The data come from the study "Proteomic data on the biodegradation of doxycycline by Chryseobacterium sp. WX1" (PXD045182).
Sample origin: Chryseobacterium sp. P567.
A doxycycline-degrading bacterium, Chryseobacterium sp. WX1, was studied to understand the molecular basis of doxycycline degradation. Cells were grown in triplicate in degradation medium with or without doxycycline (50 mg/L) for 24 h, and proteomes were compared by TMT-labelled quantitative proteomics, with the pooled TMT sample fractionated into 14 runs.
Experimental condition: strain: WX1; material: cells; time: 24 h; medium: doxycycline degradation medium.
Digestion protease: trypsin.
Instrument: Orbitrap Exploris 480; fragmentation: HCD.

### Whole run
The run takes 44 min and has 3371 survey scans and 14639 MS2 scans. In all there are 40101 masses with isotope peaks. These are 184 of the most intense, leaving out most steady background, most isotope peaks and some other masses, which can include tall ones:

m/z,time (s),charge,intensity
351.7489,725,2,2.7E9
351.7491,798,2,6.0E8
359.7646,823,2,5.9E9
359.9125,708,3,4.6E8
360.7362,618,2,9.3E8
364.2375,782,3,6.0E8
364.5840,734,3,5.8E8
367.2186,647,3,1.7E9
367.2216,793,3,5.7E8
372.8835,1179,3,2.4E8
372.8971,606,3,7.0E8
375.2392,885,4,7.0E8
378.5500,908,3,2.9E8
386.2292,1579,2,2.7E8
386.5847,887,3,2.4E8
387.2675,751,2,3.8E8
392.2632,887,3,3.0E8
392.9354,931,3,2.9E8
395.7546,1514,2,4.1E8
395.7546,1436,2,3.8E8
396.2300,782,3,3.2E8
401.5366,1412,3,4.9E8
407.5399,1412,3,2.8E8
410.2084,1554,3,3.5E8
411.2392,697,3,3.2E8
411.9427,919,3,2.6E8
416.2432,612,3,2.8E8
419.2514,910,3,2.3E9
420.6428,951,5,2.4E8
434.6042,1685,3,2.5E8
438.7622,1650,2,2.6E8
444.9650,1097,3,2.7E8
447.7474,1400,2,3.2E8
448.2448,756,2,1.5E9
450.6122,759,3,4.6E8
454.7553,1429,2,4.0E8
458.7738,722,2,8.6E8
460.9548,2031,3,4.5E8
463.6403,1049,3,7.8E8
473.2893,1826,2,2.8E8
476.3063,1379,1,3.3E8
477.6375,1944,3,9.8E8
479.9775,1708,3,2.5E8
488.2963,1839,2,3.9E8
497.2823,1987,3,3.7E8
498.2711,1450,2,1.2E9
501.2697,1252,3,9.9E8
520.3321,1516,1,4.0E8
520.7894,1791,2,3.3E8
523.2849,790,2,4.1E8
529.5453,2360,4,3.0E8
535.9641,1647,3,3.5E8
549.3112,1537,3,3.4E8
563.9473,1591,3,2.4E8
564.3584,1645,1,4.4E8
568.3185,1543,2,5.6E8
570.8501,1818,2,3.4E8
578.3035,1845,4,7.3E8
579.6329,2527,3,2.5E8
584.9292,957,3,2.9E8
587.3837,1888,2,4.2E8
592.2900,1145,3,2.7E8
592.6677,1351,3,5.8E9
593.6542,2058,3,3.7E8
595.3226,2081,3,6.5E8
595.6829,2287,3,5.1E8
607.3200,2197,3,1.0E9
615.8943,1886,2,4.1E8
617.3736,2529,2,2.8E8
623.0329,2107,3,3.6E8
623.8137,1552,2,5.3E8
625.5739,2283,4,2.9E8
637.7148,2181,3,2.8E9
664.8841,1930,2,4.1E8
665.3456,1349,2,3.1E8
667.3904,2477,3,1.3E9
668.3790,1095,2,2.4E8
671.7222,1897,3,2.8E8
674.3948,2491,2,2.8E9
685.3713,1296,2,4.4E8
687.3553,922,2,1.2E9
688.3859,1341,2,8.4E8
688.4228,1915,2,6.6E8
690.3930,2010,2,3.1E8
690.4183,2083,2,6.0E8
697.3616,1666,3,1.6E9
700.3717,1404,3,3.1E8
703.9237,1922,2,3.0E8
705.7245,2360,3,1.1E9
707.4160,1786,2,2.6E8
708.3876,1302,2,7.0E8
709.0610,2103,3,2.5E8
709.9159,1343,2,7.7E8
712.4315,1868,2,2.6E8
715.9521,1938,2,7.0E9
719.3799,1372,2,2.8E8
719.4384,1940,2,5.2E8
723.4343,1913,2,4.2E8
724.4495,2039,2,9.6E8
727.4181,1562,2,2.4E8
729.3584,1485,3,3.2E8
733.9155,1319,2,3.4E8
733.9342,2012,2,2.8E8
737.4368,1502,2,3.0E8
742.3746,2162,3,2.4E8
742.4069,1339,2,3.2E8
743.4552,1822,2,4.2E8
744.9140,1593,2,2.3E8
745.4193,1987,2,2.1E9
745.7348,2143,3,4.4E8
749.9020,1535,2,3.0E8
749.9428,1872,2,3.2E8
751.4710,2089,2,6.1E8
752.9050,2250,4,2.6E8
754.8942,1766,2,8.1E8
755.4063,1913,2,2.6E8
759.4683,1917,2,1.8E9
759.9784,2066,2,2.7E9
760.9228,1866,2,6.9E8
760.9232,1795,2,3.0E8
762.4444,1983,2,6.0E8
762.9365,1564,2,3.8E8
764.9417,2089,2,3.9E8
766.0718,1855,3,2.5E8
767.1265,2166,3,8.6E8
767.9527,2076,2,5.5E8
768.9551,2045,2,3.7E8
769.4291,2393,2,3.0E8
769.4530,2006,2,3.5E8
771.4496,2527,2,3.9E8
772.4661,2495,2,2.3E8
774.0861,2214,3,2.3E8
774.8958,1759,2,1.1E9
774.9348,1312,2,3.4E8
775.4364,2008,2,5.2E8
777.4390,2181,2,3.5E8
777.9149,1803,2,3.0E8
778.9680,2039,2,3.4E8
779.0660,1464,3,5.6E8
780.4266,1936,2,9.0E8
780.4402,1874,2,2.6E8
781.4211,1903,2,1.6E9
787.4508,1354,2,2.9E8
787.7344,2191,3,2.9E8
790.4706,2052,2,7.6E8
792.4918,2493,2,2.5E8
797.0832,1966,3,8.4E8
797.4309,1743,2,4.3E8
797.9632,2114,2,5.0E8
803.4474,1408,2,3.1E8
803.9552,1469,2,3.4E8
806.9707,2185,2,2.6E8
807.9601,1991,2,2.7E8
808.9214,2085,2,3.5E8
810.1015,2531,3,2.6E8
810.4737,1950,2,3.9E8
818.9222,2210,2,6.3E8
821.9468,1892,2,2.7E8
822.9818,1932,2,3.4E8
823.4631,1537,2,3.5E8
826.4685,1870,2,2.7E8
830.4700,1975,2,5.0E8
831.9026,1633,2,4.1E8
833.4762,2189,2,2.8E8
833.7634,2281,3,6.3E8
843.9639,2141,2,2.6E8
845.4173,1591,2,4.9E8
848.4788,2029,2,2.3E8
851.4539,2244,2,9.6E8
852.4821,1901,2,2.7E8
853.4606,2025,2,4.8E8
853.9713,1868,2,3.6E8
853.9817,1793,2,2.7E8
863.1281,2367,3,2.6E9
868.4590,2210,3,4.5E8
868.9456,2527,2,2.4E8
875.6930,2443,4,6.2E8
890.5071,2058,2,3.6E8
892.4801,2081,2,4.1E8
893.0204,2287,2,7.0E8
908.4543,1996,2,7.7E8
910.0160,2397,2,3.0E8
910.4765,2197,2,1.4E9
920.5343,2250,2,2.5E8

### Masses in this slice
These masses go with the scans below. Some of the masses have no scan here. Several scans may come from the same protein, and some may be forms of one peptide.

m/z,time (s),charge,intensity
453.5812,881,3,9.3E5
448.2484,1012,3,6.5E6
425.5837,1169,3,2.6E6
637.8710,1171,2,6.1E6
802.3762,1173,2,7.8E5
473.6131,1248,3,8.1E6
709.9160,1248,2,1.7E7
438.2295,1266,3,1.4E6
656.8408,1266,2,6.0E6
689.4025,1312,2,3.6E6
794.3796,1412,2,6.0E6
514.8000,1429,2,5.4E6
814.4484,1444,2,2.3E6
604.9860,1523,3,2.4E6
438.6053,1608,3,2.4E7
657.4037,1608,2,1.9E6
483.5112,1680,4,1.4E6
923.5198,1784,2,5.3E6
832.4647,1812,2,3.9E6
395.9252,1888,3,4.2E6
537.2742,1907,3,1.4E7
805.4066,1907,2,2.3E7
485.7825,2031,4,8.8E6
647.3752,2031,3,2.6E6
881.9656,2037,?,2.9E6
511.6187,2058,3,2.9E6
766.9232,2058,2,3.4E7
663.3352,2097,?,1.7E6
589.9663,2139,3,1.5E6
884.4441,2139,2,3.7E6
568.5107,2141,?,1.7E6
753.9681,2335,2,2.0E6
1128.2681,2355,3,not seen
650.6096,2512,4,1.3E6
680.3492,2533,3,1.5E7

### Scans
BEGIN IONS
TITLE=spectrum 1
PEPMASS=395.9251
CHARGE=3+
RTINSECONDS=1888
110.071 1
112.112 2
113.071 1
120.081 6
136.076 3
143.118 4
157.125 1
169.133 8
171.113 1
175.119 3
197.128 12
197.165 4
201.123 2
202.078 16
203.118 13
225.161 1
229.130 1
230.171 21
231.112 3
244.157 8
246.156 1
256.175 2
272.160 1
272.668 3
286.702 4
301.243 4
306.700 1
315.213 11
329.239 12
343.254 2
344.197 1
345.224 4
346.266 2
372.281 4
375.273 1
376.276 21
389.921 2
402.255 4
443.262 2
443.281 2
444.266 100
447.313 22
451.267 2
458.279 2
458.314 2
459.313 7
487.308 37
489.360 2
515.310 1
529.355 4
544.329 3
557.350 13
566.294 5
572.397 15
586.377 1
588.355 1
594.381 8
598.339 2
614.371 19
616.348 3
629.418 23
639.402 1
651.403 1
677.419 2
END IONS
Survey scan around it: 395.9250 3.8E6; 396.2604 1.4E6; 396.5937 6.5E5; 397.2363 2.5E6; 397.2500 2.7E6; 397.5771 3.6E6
Assignments: internal-LG-CO at 143.12, internal-LT(-18.01)-CO at 169.13, internal-LG at 171.11, internal-LT(-18.01) at 197.13, intact tag at 230.17, y3^2+ at 286.70, a1 at 301.24, y4-NH3^2+ at 306.70, y4^2+ at 315.21, b1 at 329.24, y1 at 376.28, precursor-H2O^3+ at 389.92, b2 at 444.27, y2 at 459.31, a3 at 529.36, b3 at 557.35, y3 at 572.40, a4 at 586.38, b4 at 614.37, y4 at 629.42
Likeliest peptide: (+229.16)-VDLGLT(-18.01)K(+229.16)
P(correct): 0.60
Runners-up: (+229.16)-VDIGLT(-18.01)K(+229.16) [0.25]
The I/L forms fit the peaks equally well.

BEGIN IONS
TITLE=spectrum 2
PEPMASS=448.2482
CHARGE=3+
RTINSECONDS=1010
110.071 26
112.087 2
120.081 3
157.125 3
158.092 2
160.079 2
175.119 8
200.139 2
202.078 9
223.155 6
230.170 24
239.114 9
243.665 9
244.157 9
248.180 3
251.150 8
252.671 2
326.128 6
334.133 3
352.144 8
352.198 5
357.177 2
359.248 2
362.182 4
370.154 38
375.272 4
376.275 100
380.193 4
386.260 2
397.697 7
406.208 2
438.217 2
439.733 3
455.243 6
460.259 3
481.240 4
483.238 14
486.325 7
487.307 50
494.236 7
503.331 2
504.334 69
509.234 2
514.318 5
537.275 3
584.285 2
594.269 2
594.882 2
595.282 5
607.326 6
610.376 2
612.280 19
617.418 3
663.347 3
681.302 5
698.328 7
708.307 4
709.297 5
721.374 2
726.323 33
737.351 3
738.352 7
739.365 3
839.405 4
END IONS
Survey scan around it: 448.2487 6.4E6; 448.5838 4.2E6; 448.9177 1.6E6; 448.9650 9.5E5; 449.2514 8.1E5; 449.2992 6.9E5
Assignments: imm H at 110.07, internal-HI-CO at 223.16, intact tag at 230.17, internal-TH at 239.11, y2-NH3^2+ at 244.16, internal-HI at 251.15, y2^2+ at 252.67, b3-H2O at 352.14, internal-THI at 352.20, internal-IEN at 357.18, y1-NH3 at 359.25, internal-HIE-H2O at 362.18, b3 at 370.15, y1 at 376.28, internal-HIE at 380.19, a4 at 455.24, internal-THIE at 481.24, b4 at 483.24, y2-H2O at 486.33, internal-HIEN at 494.24, y2 at 504.33, a5 at 584.29, b5-H2O at 594.27, b5 at 612.28, y3 at 617.42, a6 at 698.33, b6-H2O at 708.31, b6-NH3 at 709.30, b6 at 726.32, b7 at 839.41
Likeliest peptide: MTHIENIQK(+229.16)
P(correct): 0.99

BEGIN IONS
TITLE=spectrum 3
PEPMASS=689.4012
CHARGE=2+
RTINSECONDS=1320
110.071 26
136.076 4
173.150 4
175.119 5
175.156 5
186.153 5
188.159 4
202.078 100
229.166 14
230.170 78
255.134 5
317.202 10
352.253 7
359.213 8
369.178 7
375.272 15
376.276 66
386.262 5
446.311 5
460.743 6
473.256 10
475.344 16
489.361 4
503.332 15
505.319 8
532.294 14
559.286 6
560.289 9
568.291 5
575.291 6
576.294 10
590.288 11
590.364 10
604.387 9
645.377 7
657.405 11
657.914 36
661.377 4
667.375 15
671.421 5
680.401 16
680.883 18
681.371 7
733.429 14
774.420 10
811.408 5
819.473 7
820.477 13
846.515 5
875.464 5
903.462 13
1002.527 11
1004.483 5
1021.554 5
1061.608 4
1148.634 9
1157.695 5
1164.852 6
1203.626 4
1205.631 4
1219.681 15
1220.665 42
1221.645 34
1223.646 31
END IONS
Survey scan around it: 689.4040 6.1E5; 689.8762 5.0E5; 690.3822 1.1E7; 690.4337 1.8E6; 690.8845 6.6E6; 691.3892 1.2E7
Assignments: intact tag at 230.17, b1 at 317.20, y1 at 376.28, y2 at 475.34, b3 at 532.29, y3 at 604.39, b4 at 645.38, precursor-H2O^2+ at 680.40, y4 at 733.43, b5 at 774.42, y5 at 846.52, a6 at 875.46, b6 at 903.46, b7 at 1002.53, y7 at 1061.61
Likeliest peptide: (+229.16)-STNIEEVK(+229.16)
P(correct): 0.99

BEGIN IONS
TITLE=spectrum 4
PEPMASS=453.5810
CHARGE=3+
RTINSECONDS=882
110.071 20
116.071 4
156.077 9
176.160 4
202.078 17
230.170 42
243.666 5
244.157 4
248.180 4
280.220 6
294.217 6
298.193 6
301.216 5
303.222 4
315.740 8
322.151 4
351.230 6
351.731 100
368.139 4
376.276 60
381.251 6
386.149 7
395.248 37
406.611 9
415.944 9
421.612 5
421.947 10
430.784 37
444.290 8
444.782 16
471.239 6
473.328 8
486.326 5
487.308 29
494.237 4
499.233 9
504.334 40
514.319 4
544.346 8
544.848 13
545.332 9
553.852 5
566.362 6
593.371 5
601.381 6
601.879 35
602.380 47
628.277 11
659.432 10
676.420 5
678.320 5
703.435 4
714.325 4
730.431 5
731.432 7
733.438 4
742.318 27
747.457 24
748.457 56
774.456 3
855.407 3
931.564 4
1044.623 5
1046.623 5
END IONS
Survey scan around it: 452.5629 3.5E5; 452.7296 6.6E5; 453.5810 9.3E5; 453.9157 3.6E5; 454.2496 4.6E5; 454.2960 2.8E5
Compared with scan 2, this peptide measures about 16.00 Da heavier. Recurring here: that scan's y1 and y2. Shifted by that mass: that scan's b3 to 386.15, b4 to 499.23, b5 to 628.28, b6 to 742.32, b7 to 855.41.
Assignments: imm H at 110.07, intact tag at 230.17, y2-NH3^2+ at 244.16, b3-CH4SO at 322.15, b3-H2O at 368.14, y1 at 376.28, b3 at 386.15, a4 at 471.24, y2-H2O at 486.33, y2-NH3 at 487.31, internal-HIEN at 494.24, b4 at 499.23, y2 at 504.33, b5 at 628.28, b6-CH4SO at 678.32, a6 at 714.33, b6 at 742.32, b7 at 855.41
Likeliest peptide: M(+15.99)THIENIQK(+229.16)
P(correct): 0.90
Runners-up: MTH(+15.99)IENIQK(+229.16) [0.05]
These differ only in where the modification sits.

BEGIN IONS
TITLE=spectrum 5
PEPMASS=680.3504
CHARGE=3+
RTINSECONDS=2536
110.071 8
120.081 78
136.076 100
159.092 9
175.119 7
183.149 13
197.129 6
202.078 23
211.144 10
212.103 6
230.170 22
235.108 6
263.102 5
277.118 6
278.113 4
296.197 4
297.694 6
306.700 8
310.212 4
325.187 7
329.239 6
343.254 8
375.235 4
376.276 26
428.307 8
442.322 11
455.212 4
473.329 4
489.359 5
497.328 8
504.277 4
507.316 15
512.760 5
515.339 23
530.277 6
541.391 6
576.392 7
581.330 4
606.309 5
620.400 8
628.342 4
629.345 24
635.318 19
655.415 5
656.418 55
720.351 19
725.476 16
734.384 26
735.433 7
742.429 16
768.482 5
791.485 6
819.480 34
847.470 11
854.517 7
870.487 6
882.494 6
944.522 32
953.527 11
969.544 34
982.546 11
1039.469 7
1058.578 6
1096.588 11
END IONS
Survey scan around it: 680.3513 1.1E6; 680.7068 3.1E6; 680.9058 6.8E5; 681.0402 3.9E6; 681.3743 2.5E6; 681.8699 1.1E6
Assignments: imm F at 120.08, imm Y at 136.08, intact tag at 230.17, y1 at 376.28, y2 at 507.32, b3 at 606.31, y3 at 620.40, b4 at 720.35, y4 at 735.43, y5 at 882.49, b7-H2O at 1039.47
Likeliest peptide: (+229.16)-DFNNYSSVFDLMK(+229.16) with an M+1 precursor
P(correct): 0.95

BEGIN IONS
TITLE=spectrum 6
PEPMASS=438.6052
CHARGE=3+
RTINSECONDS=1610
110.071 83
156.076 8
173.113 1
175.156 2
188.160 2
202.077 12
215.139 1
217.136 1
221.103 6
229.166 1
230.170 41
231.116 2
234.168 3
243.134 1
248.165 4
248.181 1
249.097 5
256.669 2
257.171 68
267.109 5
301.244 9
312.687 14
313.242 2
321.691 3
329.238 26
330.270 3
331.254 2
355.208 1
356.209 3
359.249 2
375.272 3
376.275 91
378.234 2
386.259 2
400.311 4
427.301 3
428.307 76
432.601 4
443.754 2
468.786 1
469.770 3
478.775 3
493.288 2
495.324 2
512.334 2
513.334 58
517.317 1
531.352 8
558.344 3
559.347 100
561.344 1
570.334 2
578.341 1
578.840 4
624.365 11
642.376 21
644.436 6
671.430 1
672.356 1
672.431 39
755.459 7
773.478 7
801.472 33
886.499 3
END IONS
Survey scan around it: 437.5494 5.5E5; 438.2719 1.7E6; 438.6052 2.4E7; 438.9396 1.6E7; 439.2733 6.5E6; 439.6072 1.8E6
Assignments: imm H at 110.07, internal-LE-CO at 215.14, intact tag at 230.17, internal-VM at 231.12, internal-LE at 243.13, internal-EH-H2O at 249.10, y2^2+ at 257.17, internal-EH at 267.11, a1 at 301.24, y3-H2O^2+ at 312.69, y3^2+ at 321.69, b1 at 329.24, y1-NH3 at 359.25, y1 at 376.28, y4^2+ at 378.23, a2 at 400.31, b2 at 428.31, precursor-H2O^3+ at 432.60, y5^2+ at 443.75, b6^2+ at 469.77, y6^2+ at 493.29, y2-H2O at 495.32, y2 at 513.33, a3 at 531.35, b3 at 559.35, y3-H2O at 624.37, y3 at 642.38, a4 at 644.44, b4 at 672.43, y4 at 755.46, a5 at 773.48, b5 at 801.47, y5 at 886.50
Likeliest peptide: (+229.16)-VVMLEHK(+229.16)
P(correct): 0.99

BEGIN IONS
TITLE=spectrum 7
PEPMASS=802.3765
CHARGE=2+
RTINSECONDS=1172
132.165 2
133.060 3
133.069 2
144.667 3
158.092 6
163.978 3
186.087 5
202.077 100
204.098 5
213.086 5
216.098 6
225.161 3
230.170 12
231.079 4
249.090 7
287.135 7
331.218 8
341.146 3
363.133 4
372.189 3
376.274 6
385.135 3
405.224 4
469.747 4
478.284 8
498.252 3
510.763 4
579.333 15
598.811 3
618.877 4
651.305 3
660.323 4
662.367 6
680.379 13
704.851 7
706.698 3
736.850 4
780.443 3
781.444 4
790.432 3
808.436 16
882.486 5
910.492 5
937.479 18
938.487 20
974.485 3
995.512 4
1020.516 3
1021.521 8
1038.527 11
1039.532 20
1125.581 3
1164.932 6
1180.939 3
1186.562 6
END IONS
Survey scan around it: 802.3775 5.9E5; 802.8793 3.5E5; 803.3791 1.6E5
Assignments: y1 at 133.06, y2-H2O at 186.09, y2 at 204.10, intact tag at 230.17, internal-TNA at 287.14, b1 at 331.22, internal-M(+15.99)TN at 363.13, b2 at 478.28, b3 at 579.33, b4-H2O at 662.37, b4 at 680.38, a5 at 780.44, b5-H2O at 790.43, b5 at 808.44, b6 at 937.48, b6 isotope at 938.49, b7-H2O at 1020.52, b7 at 1038.53
Likeliest peptide: (+229.16)-TFTTQETM(+15.99)TNAN
P(correct): 0.99

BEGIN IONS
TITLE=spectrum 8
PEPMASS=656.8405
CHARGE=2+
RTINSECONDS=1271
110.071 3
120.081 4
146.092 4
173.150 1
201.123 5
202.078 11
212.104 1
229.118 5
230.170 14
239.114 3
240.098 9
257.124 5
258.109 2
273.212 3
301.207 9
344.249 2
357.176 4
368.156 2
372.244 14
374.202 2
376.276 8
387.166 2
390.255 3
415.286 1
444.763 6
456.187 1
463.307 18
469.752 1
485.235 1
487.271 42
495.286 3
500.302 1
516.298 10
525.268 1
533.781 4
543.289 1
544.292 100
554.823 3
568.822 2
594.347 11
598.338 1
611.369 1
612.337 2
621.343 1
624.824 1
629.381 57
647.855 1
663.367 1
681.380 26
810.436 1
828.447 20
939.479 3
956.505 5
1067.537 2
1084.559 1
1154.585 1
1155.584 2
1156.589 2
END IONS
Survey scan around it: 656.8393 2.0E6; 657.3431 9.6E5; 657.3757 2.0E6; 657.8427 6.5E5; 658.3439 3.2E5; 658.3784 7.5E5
Assignments: imm F at 120.08, a2 at 201.12, b2 at 229.12, intact tag at 230.17, b3 at 357.18, y1 at 376.28, y2 at 463.31, y6-H2O^2+ at 469.75, b4 at 485.24, y7-H2O^2+ at 533.78, y3 at 594.35, y4-H2O at 663.37, y4 at 681.38, y5-H2O at 810.44, y5 at 828.45, y6-NH3 at 939.48, y6 at 956.51, y7-NH3 at 1067.54, y7 at 1084.56
Likeliest peptide: VEQQFSMSK(+229.16)
P(correct): 0.99

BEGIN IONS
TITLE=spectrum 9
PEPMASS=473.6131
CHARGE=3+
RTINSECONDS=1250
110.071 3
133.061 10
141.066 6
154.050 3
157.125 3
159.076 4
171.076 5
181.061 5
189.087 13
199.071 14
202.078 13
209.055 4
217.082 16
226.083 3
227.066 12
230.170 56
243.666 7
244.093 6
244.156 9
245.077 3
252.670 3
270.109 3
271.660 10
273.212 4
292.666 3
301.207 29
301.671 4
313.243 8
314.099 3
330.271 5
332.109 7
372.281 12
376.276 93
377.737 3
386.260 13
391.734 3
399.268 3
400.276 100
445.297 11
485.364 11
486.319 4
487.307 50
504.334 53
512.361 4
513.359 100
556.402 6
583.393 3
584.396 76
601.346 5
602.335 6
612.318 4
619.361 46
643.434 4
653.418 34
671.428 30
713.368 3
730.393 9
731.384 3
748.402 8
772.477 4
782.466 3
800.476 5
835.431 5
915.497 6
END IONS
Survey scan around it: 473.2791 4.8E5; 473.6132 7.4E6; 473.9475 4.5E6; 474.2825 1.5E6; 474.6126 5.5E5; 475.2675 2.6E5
Assignments: internal-AS-H2O at 141.07, internal-AS at 159.08, internal-SE-CO at 189.09, internal-SE-H2O at 199.07, internal-SE at 217.08, internal-ED-H2O at 227.07, intact tag at 230.17, internal-DQ at 244.09, y2-NH3^2+ at 244.16, internal-ED at 245.08, y2^2+ at 252.67, a1 at 273.21, b1 at 301.21, y3-NH3^2+ at 301.67, internal-SED-H2O at 314.10, internal-SED at 332.11, a2 at 372.28, y1 at 376.28, b2 at 400.28, a3 at 485.36, y2-H2O at 486.32, y2-NH3 at 487.31, y2 at 504.33, b3 at 513.36, a4 at 556.40, b4 at 584.40, y3-H2O at 601.35, y3-NH3 at 602.34, y3 at 619.36, a5 at 643.43, b5-H2O at 653.42, b5 at 671.43, y4-H2O at 730.39, y4 at 748.40, a6 at 772.48, b6-H2O at 782.47, b6 at 800.48, y5 at 835.43, b7 at 915.50
Likeliest peptide: (+229.16)-AVIASEDQK(+229.16)
P(correct): 0.99

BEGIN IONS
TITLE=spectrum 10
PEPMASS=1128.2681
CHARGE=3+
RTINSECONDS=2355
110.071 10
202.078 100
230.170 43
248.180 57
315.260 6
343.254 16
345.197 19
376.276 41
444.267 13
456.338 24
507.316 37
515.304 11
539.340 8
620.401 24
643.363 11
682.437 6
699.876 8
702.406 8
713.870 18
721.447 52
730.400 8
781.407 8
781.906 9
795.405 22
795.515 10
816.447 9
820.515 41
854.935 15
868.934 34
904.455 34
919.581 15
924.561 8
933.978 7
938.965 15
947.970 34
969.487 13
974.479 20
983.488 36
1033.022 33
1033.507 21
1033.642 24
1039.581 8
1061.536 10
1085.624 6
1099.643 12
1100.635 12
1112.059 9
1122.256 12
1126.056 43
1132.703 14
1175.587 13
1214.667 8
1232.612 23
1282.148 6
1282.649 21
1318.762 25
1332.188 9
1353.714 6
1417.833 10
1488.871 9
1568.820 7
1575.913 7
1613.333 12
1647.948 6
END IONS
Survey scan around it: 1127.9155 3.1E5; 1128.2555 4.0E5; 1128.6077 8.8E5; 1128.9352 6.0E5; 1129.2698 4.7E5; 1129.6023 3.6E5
Assignments: imm H at 110.07, intact tag at 230.17, a1 at 315.26, b1 at 343.25, y1 at 376.28, b2 at 456.34, y2 at 539.34, b4 at 682.44, y3 at 702.41, b5 at 795.52, y4 at 816.45, b6 at 924.56, b7 at 1039.58, y7 at 1099.64, b10 at 1353.71
Likeliest peptide: (+229.16)-ILPELEN(+0.98)NEAISSHDSSTNGLINYYK(+229.16) with an M+2 precursor
P(correct): 0.50
Runners-up: (+229.16)-ILPELENNEAISSHDSSTN(+0.98)GLINYYK(+229.16) with an M+2 precursor [0.20]; (+229.16)-ILPELENNEAISSHDSSTNGLINYYK(+229.16) with an M+3 precursor [0.10]
Deamidation and a 13C precursor both add about 1 Da.

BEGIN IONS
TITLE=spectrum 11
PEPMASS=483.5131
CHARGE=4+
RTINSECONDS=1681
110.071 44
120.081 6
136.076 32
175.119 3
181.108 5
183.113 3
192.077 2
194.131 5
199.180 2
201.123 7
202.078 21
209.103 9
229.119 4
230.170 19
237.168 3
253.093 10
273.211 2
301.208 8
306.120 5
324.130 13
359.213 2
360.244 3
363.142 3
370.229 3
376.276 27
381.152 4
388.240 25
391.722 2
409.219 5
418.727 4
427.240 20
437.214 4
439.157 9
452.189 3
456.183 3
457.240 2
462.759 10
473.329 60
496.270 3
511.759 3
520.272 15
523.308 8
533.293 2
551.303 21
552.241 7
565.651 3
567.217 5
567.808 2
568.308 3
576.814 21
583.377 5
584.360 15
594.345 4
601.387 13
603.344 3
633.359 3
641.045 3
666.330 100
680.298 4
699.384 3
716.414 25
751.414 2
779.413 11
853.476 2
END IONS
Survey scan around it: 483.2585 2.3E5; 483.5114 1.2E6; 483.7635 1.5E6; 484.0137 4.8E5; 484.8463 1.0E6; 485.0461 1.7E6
Assignments: imm H at 110.07, imm Y at 136.08, internal-AH-CO at 181.11, internal-DI-CO at 201.12, internal-AH at 209.10, internal-DI at 229.12, intact tag at 230.17, y2^2+ at 237.17, internal-HD at 253.09, a1 at 273.21, b1 at 301.21, internal-DAH at 324.13, a2 at 360.24, b2-H2O at 370.23, y1 at 376.28, internal-HDQ at 381.15, b2 at 388.24, y5-NH3^2+ at 418.73, y5^2+ at 427.24, internal-LDAH at 437.21, internal-DAHD at 439.16, internal-AHDQ at 452.19, y6^2+ at 462.76, y2 at 473.33, y7-NH3^2+ at 511.76, y7^2+ at 520.27, a3 at 523.31, b3-H2O at 533.29, b3 at 551.30, y8-H2O^2+ at 567.81, y8-H2O^2+ isotope at 568.31, y8^2+ at 576.81, y3-H2O at 583.38, y3-NH3 at 584.36, y3 at 601.39, y9^2+ at 633.36, b4 at 666.33, y4-NH3 at 699.38, y4 at 716.41, a5 at 751.41, b5 at 779.41, y5 at 853.48
Likeliest peptide: (+229.16)-ASYDILDAHDQPK(+229.16)
P(correct): 0.99

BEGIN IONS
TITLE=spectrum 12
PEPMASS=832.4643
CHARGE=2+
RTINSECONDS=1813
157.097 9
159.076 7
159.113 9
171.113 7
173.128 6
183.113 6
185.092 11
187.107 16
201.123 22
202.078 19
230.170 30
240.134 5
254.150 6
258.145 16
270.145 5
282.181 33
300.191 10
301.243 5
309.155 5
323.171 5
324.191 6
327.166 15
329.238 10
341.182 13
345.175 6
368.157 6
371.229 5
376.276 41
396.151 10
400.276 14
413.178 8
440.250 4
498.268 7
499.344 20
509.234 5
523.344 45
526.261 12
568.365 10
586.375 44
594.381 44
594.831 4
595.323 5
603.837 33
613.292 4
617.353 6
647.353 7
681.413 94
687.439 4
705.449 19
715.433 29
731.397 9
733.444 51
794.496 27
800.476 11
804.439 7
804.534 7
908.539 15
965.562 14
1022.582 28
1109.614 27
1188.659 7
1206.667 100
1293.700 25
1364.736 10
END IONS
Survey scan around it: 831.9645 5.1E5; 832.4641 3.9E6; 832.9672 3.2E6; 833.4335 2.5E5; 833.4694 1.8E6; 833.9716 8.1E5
Assignments: -
Likeliest peptide: none found

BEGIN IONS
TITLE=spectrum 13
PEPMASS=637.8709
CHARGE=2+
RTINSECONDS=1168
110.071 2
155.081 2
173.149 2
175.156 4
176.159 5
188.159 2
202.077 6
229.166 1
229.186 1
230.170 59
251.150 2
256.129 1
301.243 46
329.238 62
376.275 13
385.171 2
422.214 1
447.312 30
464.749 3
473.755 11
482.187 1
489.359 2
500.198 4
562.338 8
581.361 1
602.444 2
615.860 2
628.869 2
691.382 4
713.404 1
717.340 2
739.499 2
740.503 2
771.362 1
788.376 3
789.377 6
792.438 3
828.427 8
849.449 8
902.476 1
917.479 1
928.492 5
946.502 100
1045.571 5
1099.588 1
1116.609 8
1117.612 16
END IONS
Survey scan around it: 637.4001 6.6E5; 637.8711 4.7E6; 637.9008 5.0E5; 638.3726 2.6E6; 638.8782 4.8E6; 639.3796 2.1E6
Assignments: internal-PG at 155.08, intact tag at 230.17, internal-PGT at 256.13, a1 at 301.24, b1 at 329.24, y1 at 376.28, internal-PGTE at 385.17, y2 at 447.31, y7-H2O^2+ at 464.75, y7^2+ at 473.76, internal-PGTED at 500.20, y3 at 562.34, precursor-H2O^2+ at 628.87, y4 at 691.38, b5 at 713.40, b6 at 828.43, y6 at 849.45, y7-H2O at 928.49, y7 at 946.50
Likeliest peptide: (+229.16)-VPGTEDAK(+229.16)
P(correct): 0.99

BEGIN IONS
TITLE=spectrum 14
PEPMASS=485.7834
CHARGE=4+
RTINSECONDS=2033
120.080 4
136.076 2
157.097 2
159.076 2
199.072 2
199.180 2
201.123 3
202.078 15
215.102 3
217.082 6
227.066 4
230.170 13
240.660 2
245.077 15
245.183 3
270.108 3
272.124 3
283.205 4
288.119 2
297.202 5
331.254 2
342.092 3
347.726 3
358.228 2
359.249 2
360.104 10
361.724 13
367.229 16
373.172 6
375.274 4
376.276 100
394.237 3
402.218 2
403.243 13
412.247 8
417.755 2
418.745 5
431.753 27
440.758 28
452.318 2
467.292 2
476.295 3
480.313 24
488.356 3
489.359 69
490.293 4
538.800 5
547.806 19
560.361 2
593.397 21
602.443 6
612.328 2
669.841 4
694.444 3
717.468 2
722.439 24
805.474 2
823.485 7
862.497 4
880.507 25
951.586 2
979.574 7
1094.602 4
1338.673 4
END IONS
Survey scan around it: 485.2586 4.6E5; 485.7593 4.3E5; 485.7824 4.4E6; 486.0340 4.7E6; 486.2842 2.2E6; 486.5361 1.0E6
Assignments: internal-GV at 157.10, internal-TG at 159.08, internal-VD at 215.10, internal-DE-CO at 217.08, internal-DE-H2O at 227.07, intact tag at 230.17, b2^2+ at 240.66, internal-DE at 245.08, y2^2+ at 245.18, internal-ETG-H2O at 270.11, internal-GVD at 272.12, internal-ETG at 288.12, b3^2+ at 297.20, internal-DED-H2O at 342.09, y1-NH3 at 359.25, internal-DED at 360.10, b4^2+ at 361.72, b1 at 367.23, internal-TGVD at 373.17, y1 at 376.28, b5-H2O^2+ at 403.24, b5^2+ at 412.25, b6-H2O^2+ at 431.75, b6^2+ at 440.76, a2 at 452.32, b2 at 480.31, y2 at 489.36, b7^2+ at 490.29, b8-H2O^2+ at 538.80, b8^2+ at 547.81, b3 at 593.40, y3 at 602.44, b9^2+ at 612.33, b10^2+ at 669.84, a4 at 694.44, y4 at 717.47, b4 at 722.44, b5-H2O at 805.47, b5 at 823.49, b6-H2O at 862.50, b6 at 880.51, a7 at 951.59, b7 at 979.57, b8 at 1094.60, b10 at 1338.67
Likeliest peptide: (+229.16)-HLLETGVDEDLLK(+229.16)
P(correct): 0.99

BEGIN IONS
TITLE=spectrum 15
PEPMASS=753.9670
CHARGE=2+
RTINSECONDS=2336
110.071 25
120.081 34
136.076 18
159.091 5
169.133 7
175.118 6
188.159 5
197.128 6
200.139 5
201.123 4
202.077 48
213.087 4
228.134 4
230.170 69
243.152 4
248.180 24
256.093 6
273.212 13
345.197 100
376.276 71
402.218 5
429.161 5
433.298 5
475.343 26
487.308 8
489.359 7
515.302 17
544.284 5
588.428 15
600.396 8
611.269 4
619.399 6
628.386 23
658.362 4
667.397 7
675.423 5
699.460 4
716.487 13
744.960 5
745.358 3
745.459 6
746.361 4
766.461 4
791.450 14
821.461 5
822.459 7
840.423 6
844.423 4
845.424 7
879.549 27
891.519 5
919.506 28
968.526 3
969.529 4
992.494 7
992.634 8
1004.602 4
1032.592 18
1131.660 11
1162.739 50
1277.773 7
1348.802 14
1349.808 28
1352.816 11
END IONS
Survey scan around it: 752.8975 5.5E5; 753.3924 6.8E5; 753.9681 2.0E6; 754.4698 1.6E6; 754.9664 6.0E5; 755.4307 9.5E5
Assignments: imm Y at 136.08, intact tag at 230.17, b1 at 345.20, y1 at 376.28, b2 at 402.22, y2 at 475.34, a3 at 487.31, b3 at 515.30, y3 at 588.43, a4 at 600.40, b4 at 628.39, y4-NH3 at 699.46, y4 at 716.49, precursor-H2O^2+ at 744.96, precursor-NH3^2+ at 745.46, b5 at 791.45, y5 at 879.55, a6 at 891.52, b6 at 919.51, y6 at 992.63, a7 at 1004.60, b7 at 1032.59, b8 at 1131.66, y8 at 1162.74
Likeliest peptide: (+229.16)-DGLIYQIVK(+229.16)
P(correct): 0.99

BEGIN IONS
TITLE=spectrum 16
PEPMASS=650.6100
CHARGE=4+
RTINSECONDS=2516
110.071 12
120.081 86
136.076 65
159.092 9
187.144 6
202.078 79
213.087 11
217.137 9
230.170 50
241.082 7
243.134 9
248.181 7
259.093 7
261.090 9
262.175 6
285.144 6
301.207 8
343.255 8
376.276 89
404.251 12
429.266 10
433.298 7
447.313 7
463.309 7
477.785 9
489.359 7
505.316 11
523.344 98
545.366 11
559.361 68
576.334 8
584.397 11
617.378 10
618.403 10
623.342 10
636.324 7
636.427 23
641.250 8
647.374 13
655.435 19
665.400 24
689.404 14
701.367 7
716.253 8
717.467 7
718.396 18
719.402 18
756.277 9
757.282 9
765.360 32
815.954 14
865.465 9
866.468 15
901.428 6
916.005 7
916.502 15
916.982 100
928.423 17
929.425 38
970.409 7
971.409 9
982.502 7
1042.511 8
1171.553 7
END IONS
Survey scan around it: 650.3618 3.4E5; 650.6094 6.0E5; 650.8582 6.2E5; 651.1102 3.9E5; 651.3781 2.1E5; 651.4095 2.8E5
Assignments: imm F at 120.08, imm W at 159.09, internal-PD at 213.09, intact tag at 230.17, y2^2+ at 262.18, b1 at 301.21, y1 at 376.28, b2 at 429.27, y2 at 523.34, b6^2+ at 559.36, b3 at 576.33, y3 at 636.43, b4 at 647.37, b8^2+ at 665.40, internal-PDWDSD at 716.25, b10^2+ at 815.95, y5-NH3 at 865.47, b12^2+ at 916.98, b13^2+ at 982.50
Likeliest peptide: (+229.16)-AQFAIK(+229.16)PDWDSDMLFK(+229.16)
P(correct): 0.99

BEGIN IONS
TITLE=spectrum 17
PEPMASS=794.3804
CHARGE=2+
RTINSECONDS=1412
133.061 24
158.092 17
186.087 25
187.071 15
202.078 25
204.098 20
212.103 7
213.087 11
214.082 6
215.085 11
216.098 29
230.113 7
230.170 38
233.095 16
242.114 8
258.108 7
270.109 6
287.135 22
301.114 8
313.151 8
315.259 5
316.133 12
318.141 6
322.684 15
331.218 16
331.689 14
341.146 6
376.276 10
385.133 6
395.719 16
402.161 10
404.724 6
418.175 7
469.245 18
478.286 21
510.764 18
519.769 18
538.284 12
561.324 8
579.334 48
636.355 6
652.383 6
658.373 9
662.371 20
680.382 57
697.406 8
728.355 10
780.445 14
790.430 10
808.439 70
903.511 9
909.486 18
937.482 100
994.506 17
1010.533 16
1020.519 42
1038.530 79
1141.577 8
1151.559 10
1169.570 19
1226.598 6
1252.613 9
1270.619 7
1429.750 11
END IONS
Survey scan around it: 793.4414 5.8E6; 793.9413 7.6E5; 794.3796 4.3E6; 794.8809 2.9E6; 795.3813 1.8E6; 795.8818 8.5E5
Compared with scan 7, this peptide measures about 15.99 Da lighter. Shared peaks include that scan's b2, b3, b4, b5, b6, b7, y1 and y2.
Assignments: y1 at 133.06, y2-H2O at 186.09, y2-NH3 at 187.07, y2 at 204.10, internal-TQ-H2O at 212.10, internal-TM-H2O at 215.09, internal-TN at 216.10, internal-TQ at 230.11, intact tag at 230.17, internal-TM at 233.10, internal-QE at 258.11, internal-TNA at 287.14, y3-NH3 at 301.11, y3 at 318.14, b1 at 331.22, y4-NH3 at 402.16, internal-MTNA at 418.18, b2 at 478.29, b3-H2O at 561.32, b3 at 579.33, a4 at 652.38, b4-H2O at 662.37, b4 at 680.38, a5 at 780.45, b5-H2O at 790.43, b5 at 808.44, a6 at 909.49, b6 at 937.48, a7 at 1010.53, b7-H2O at 1020.52, b7 at 1038.53, a8 at 1141.58, b8-H2O at 1151.56, b8 at 1169.57, b9-H2O at 1252.61, b9 at 1270.62
Likeliest peptide: (+229.16)-TFTTQETMTNAN
P(correct): 0.99

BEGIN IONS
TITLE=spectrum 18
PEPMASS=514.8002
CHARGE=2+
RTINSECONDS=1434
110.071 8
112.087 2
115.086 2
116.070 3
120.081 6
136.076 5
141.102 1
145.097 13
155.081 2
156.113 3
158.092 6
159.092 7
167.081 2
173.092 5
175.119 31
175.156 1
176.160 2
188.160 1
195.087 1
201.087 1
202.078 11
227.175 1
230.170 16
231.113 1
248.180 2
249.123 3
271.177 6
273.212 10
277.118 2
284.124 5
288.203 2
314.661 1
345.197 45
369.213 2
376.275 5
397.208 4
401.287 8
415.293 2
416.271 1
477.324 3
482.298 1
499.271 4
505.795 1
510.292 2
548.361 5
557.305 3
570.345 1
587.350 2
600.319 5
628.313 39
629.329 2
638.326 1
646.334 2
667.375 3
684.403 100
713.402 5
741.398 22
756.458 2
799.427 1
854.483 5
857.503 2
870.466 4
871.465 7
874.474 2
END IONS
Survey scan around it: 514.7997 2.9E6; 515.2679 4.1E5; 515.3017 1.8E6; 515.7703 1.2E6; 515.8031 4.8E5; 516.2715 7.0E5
Assignments: imm R-NH3 at 112.09, internal-PG at 155.08, y1-NH3 at 158.09, y1 at 175.12, internal-IL at 227.18, intact tag at 230.17, y2-NH3 at 271.18, internal-PGE at 284.12, y2 at 288.20, b1 at 345.20, internal-PGEI at 397.21, y3 at 401.29, b3 at 499.27, precursor-H2O^2+ at 505.80, internal-PGEIL at 510.29, y5 at 587.35, a4 at 600.32, b4 at 628.31, y6-NH3 at 667.38, y6 at 684.40, a5 at 713.40, b5 at 741.40, b6 at 854.48
Likeliest peptide: (+229.16)-DPGEILR
P(correct): 0.85

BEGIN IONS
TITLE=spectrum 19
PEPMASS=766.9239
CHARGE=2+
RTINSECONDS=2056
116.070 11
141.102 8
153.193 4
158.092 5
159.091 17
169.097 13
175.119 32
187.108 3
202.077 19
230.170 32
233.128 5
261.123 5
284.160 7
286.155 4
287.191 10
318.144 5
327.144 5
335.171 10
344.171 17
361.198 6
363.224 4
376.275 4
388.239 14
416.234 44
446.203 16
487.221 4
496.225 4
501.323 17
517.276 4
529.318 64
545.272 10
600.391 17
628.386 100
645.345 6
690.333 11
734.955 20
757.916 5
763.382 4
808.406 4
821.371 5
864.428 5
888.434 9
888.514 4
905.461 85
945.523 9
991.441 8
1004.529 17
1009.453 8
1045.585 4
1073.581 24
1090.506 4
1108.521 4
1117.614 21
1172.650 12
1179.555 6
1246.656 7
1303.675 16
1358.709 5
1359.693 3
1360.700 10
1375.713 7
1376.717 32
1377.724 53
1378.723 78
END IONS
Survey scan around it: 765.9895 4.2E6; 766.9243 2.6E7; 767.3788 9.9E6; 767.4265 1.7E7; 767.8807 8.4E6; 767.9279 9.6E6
Assignments: y1-NH3 at 158.09, imm W at 159.09, y1 at 175.12, intact tag at 230.17, internal-PY-CO at 233.13, internal-PY at 261.12, internal-VW at 286.16, b1 at 287.19, internal-PYG at 318.14, y2-NH3 at 344.17, y2 at 361.20, a2 at 388.24, b2 at 416.23, internal-PYGQ at 446.20, a3 at 501.32, b3 at 529.32, internal-PYGQV at 545.27, a4 at 600.39, b4 at 628.39, y5 at 645.35, precursor-H2O^2+ at 757.92, y6 at 808.41, y7-NH3 at 888.43, y7 at 905.46, b7 at 945.52, y8 at 1004.53, a8 at 1045.59, b8 at 1073.58, y9 at 1117.61, b9 at 1172.65, y10 at 1246.66
Likeliest peptide: (+229.16)-GELVPYGQVWR
P(correct): 0.99

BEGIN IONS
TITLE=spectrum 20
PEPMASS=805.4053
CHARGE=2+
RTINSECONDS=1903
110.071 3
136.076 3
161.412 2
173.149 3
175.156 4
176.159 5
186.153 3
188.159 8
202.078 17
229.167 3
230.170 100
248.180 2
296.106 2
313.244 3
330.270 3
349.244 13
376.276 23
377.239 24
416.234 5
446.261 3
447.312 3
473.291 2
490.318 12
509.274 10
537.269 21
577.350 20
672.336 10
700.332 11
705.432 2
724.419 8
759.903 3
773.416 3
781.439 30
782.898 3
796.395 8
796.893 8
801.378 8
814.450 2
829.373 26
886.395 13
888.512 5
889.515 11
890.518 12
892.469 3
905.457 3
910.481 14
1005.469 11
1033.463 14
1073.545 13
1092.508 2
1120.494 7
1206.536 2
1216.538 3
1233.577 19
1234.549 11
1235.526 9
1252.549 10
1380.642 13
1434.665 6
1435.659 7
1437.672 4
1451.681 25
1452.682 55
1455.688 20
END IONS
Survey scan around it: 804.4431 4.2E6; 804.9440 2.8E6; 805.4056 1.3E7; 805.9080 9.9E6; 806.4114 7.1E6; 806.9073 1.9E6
Assignments: imm Y at 136.08, intact tag at 230.17, a1 at 349.24, y1 at 376.28, b1 at 377.24, y2-NH3 at 473.29, y2 at 490.32, a2 at 509.27, b2 at 537.27, y3 at 577.35, a3 at 672.34, b3 at 700.33, y4 at 724.42, y5 at 781.44, precursor-H2O^2+ at 796.40, precursor-NH3^2+ at 796.89, a4 at 801.38, b4 at 829.37, b5 at 886.40, y6-H2O at 892.47, y6 at 910.48, a6 at 1005.47, b6 at 1033.46, y7 at 1073.55, a7 at 1092.51, b7 at 1120.49, a8 at 1206.54, b8-H2O at 1216.54, y8 at 1233.58, b8 at 1234.55
Likeliest peptide: (+229.16)-FC(+57.02)YEGFSNK(+229.16)
P(correct): 0.99

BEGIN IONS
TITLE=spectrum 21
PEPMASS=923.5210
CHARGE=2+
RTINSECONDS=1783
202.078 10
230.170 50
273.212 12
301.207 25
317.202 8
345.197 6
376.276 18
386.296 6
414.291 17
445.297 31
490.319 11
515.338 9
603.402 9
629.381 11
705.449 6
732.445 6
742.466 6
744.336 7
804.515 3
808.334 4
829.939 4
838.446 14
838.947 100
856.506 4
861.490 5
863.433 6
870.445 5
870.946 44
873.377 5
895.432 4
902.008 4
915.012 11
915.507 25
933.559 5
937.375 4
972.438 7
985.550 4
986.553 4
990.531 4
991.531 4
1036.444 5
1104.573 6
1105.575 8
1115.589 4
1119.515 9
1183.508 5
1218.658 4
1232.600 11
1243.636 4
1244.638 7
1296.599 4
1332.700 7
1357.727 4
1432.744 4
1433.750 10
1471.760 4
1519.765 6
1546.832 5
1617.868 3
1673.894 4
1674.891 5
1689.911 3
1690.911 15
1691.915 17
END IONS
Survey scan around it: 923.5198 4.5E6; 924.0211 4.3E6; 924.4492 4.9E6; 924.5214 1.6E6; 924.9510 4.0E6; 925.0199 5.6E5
Assignments: -
Likeliest peptide: unidentified

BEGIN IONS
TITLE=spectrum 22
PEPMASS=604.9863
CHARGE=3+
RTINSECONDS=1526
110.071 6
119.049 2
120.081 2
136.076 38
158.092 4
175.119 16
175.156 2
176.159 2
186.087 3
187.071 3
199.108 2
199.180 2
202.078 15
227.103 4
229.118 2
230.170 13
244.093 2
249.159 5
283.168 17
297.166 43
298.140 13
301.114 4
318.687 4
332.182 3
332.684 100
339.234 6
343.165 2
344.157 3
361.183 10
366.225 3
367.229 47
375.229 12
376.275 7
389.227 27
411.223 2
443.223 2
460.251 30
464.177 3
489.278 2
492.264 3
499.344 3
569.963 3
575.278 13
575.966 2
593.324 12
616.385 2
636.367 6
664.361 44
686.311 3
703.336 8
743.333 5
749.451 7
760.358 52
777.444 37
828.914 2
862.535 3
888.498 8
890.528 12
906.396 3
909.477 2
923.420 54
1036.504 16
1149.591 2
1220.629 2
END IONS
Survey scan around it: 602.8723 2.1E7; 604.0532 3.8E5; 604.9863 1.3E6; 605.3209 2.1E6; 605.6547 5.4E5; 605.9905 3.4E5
Assignments: imm H at 110.07, imm Y at 136.08, y1-NH3 at 158.09, y1 at 175.12, internal-GQ at 186.09, internal-GE at 187.07, internal-PE-CO at 199.11, internal-PE at 227.10, intact tag at 230.17, internal-QD at 244.09, b3^2+ at 297.17, internal-PEA at 298.14, internal-GQD at 301.11, b4^2+ at 332.68, a1 at 339.23, y6-H2O^2+ at 343.17, y3-NH3 at 344.16, y3 at 361.18, b1 at 367.23, b5^2+ at 389.23, internal-PEAL at 411.22, y4-NH3 at 443.22, y4 at 460.25, internal-YGQD at 464.18, y5 at 575.28, b3 at 593.32, a4 at 636.37, b4 at 664.36, y6-NH3 at 686.31, y6 at 703.34, y7-NH3 at 743.33, a5 at 749.45, y7 at 760.36, b5 at 777.44, a6 at 862.54, b6 at 890.53, y8-NH3 at 906.40, y8 at 923.42, y9 at 1036.50, y10 at 1149.59, y11 at 1220.63
Likeliest peptide: (+229.16)-HPEALLYGQDVGER
P(correct): 0.99

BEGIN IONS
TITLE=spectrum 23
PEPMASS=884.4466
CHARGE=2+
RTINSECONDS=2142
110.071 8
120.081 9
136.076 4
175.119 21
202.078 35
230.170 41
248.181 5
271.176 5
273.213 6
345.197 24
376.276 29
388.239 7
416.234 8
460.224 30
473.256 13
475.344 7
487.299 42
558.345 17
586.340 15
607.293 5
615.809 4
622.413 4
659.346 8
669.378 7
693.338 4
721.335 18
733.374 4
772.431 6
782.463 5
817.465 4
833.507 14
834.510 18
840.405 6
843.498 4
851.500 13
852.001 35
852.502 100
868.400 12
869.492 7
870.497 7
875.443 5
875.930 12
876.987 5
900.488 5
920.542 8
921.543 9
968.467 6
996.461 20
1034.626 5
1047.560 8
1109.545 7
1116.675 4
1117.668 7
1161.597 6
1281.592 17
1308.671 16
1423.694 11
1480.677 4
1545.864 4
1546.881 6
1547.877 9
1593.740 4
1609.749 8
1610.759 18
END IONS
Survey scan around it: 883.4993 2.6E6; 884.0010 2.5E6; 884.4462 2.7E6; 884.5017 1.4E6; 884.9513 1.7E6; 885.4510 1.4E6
Assignments: imm F at 120.08, y1 at 175.12, intact tag at 230.17, y2-NH3 at 271.18, b1 at 345.20, b2 at 460.22, y4 at 487.30, b3 at 607.29, y6 at 659.35, a4 at 693.34, b4 at 721.34, y7 at 772.43, a5 at 840.41, b5 at 868.40, precursor-H2O^2+ at 875.44, precursor-NH3^2+ at 875.93, y8 at 900.49, a6 at 968.47, b6 at 996.46, y9 at 1047.56, b7 at 1109.55, y10 at 1161.60, b9 at 1281.59, y11 at 1308.67, y12 at 1423.69, b11 at 1480.68
Likeliest peptide: (+229.16)-DDFNFQIGDAQIR
P(correct): 0.99
Probably co-isolated: (+229.16)-DAGIM(+15.99)LSPNFVK(+229.16), charge 2, m/z 883.50; its peaks: y1 at 376.28, b2 at 416.23, b3 at 473.26, y2 at 475.34, b4 at 586.34, y3 at 622.41, b5 at 733.37, y5 at 833.51, y6 at 920.54

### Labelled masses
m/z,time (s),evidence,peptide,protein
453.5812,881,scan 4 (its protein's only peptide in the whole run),M(+15.99)THIENIQK(+229.16) (site uncertain),DUF4241 domain-containing protein (A0A411DJS7) (rests on one peptide)
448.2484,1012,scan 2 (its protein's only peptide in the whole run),MTHIENIQK(+229.16),DUF4241 domain-containing protein (A0A411DJS7) (rests on one peptide)
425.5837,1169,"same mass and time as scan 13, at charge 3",(+229.16)-VPGTEDAK(+229.16),3-methyl-2-oxobutanoate dehydrogenase (2-methylpropanoyl-transferring) (A0A411DLE1)
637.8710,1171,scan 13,(+229.16)-VPGTEDAK(+229.16),3-methyl-2-oxobutanoate dehydrogenase (2-methylpropanoyl-transferring) (A0A411DLE1)
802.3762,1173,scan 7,(+229.16)-TFTTQETM(+15.99)TNAN,pgi
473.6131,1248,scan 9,(+229.16)-AVIASEDQK(+229.16),mtgA
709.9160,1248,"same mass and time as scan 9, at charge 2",(+229.16)-AVIASEDQK(+229.16),mtgA
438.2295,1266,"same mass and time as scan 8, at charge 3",VEQQFSMSK(+229.16),DUF2911 domain-containing protein (A0A411DKR6)
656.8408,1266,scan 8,VEQQFSMSK(+229.16),DUF2911 domain-containing protein (A0A411DKR6)
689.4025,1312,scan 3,(+229.16)-STNIEEVK(+229.16),pgi
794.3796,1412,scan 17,(+229.16)-TFTTQETMTNAN,pgi
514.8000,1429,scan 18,(+229.16)-DPGEILR,3-methyl-2-oxobutanoate dehydrogenase (2-methylpropanoyl-transferring) (A0A411DLE1)
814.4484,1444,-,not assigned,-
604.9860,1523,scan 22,(+229.16)-HPEALLYGQDVGER,3-methyl-2-oxobutanoate dehydrogenase (2-methylpropanoyl-transferring) (A0A411DLE1)
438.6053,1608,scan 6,(+229.16)-VVMLEHK(+229.16),3-methyl-2-oxobutanoate dehydrogenase (2-methylpropanoyl-transferring) (A0A411DLE1)
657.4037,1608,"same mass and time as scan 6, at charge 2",(+229.16)-VVMLEHK(+229.16),3-methyl-2-oxobutanoate dehydrogenase (2-methylpropanoyl-transferring) (A0A411DLE1)
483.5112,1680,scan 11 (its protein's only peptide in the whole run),(+229.16)-ASYDILDAHDQPK(+229.16),LURP-one-related family protein (A0A411DQ60) (rests on one peptide)
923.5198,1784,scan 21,not assigned,-
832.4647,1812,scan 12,not assigned,-
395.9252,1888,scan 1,(+229.16)-VDLGLT(-18.01)K(+229.16) (I or L uncertain),TonB-dependent receptor (A0A411DN59)
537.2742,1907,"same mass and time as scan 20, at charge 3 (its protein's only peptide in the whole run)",(+229.16)-FC(+57.02)YEGFSNK(+229.16),DNA-binding response regulator (A0AAD0YZ03) (rests on one peptide)
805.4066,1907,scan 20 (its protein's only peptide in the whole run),(+229.16)-FC(+57.02)YEGFSNK(+229.16),DNA-binding response regulator (A0AAD0YZ03) (rests on one peptide)
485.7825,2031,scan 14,(+229.16)-HLLETGVDEDLLK(+229.16),3-methyl-2-oxobutanoate dehydrogenase (2-methylpropanoyl-transferring) (A0A411DLE1)
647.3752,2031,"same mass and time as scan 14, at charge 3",(+229.16)-HLLETGVDEDLLK(+229.16),3-methyl-2-oxobutanoate dehydrogenase (2-methylpropanoyl-transferring) (A0A411DLE1)
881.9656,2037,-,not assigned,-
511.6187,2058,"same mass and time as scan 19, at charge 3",(+229.16)-GELVPYGQVWR,DUF2911 domain-containing protein (A0A411DKR6)
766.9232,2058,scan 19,(+229.16)-GELVPYGQVWR,DUF2911 domain-containing protein (A0A411DKR6)
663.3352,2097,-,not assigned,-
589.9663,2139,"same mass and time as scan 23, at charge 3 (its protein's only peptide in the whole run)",(+229.16)-DDFNFQIGDAQIR,TonB-dependent receptor (A0A411DP47) (rests on one peptide)
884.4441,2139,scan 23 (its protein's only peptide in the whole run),(+229.16)-DDFNFQIGDAQIR,TonB-dependent receptor (A0A411DP47) (rests on one peptide)
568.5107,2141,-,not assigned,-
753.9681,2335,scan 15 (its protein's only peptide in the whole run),(+229.16)-DGLIYQIVK(+229.16),DUF3822 family protein (A0A1Z3W803) (rests on one peptide)
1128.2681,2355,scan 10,(+229.16)-ILPELEN(+0.98)NEAISSHDSSTNGLINYYK(+229.16) with an M+2 precursor (uncertain),a variant or close relative of pgi
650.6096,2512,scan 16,(+229.16)-AQFAIK(+229.16)PDWDSDMLFK(+229.16),TonB-dependent receptor (A0A411DN59)
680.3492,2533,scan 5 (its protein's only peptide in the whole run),(+229.16)-DFNNYSSVFDLMK(+229.16) with an M+1 precursor,Deoxynucleoside kinase (A0A1Z3W270) (rests on one peptide)

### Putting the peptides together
- Scans 1 and 16: 2 peptides of TonB-dependent receptor (EU348_11260, A0A411DN59, Chryseobacterium indologenes). These scans cover residues 465-480 and 669-675 of its 745 residues.
- Scans 3, 7, 10 and 17: 3 peptides of Glucose-6-phosphate isomerase (pgi, A0AAD1DVF8, Chryseobacterium indologenes) or of its close relatives.
- Scans 6, 13, 14, 18 and 22: 5 peptides of 3-methyl-2-oxobutanoate dehydrogenase (2-methylpropanoyl-transferring) (EU348_08400, A0A411DLE1, Chryseobacterium indologenes). These scans cover residues 281-287, 289-301, 371-384, 519-525 and 532-539 of its 690 residues.
- Scans 8 and 19: 2 peptides of DUF2911 domain-containing protein (EU348_07165, A0A411DKR6, Chryseobacterium indologenes). These scans cover residues 32-40 and 57-67 of its 200 residues.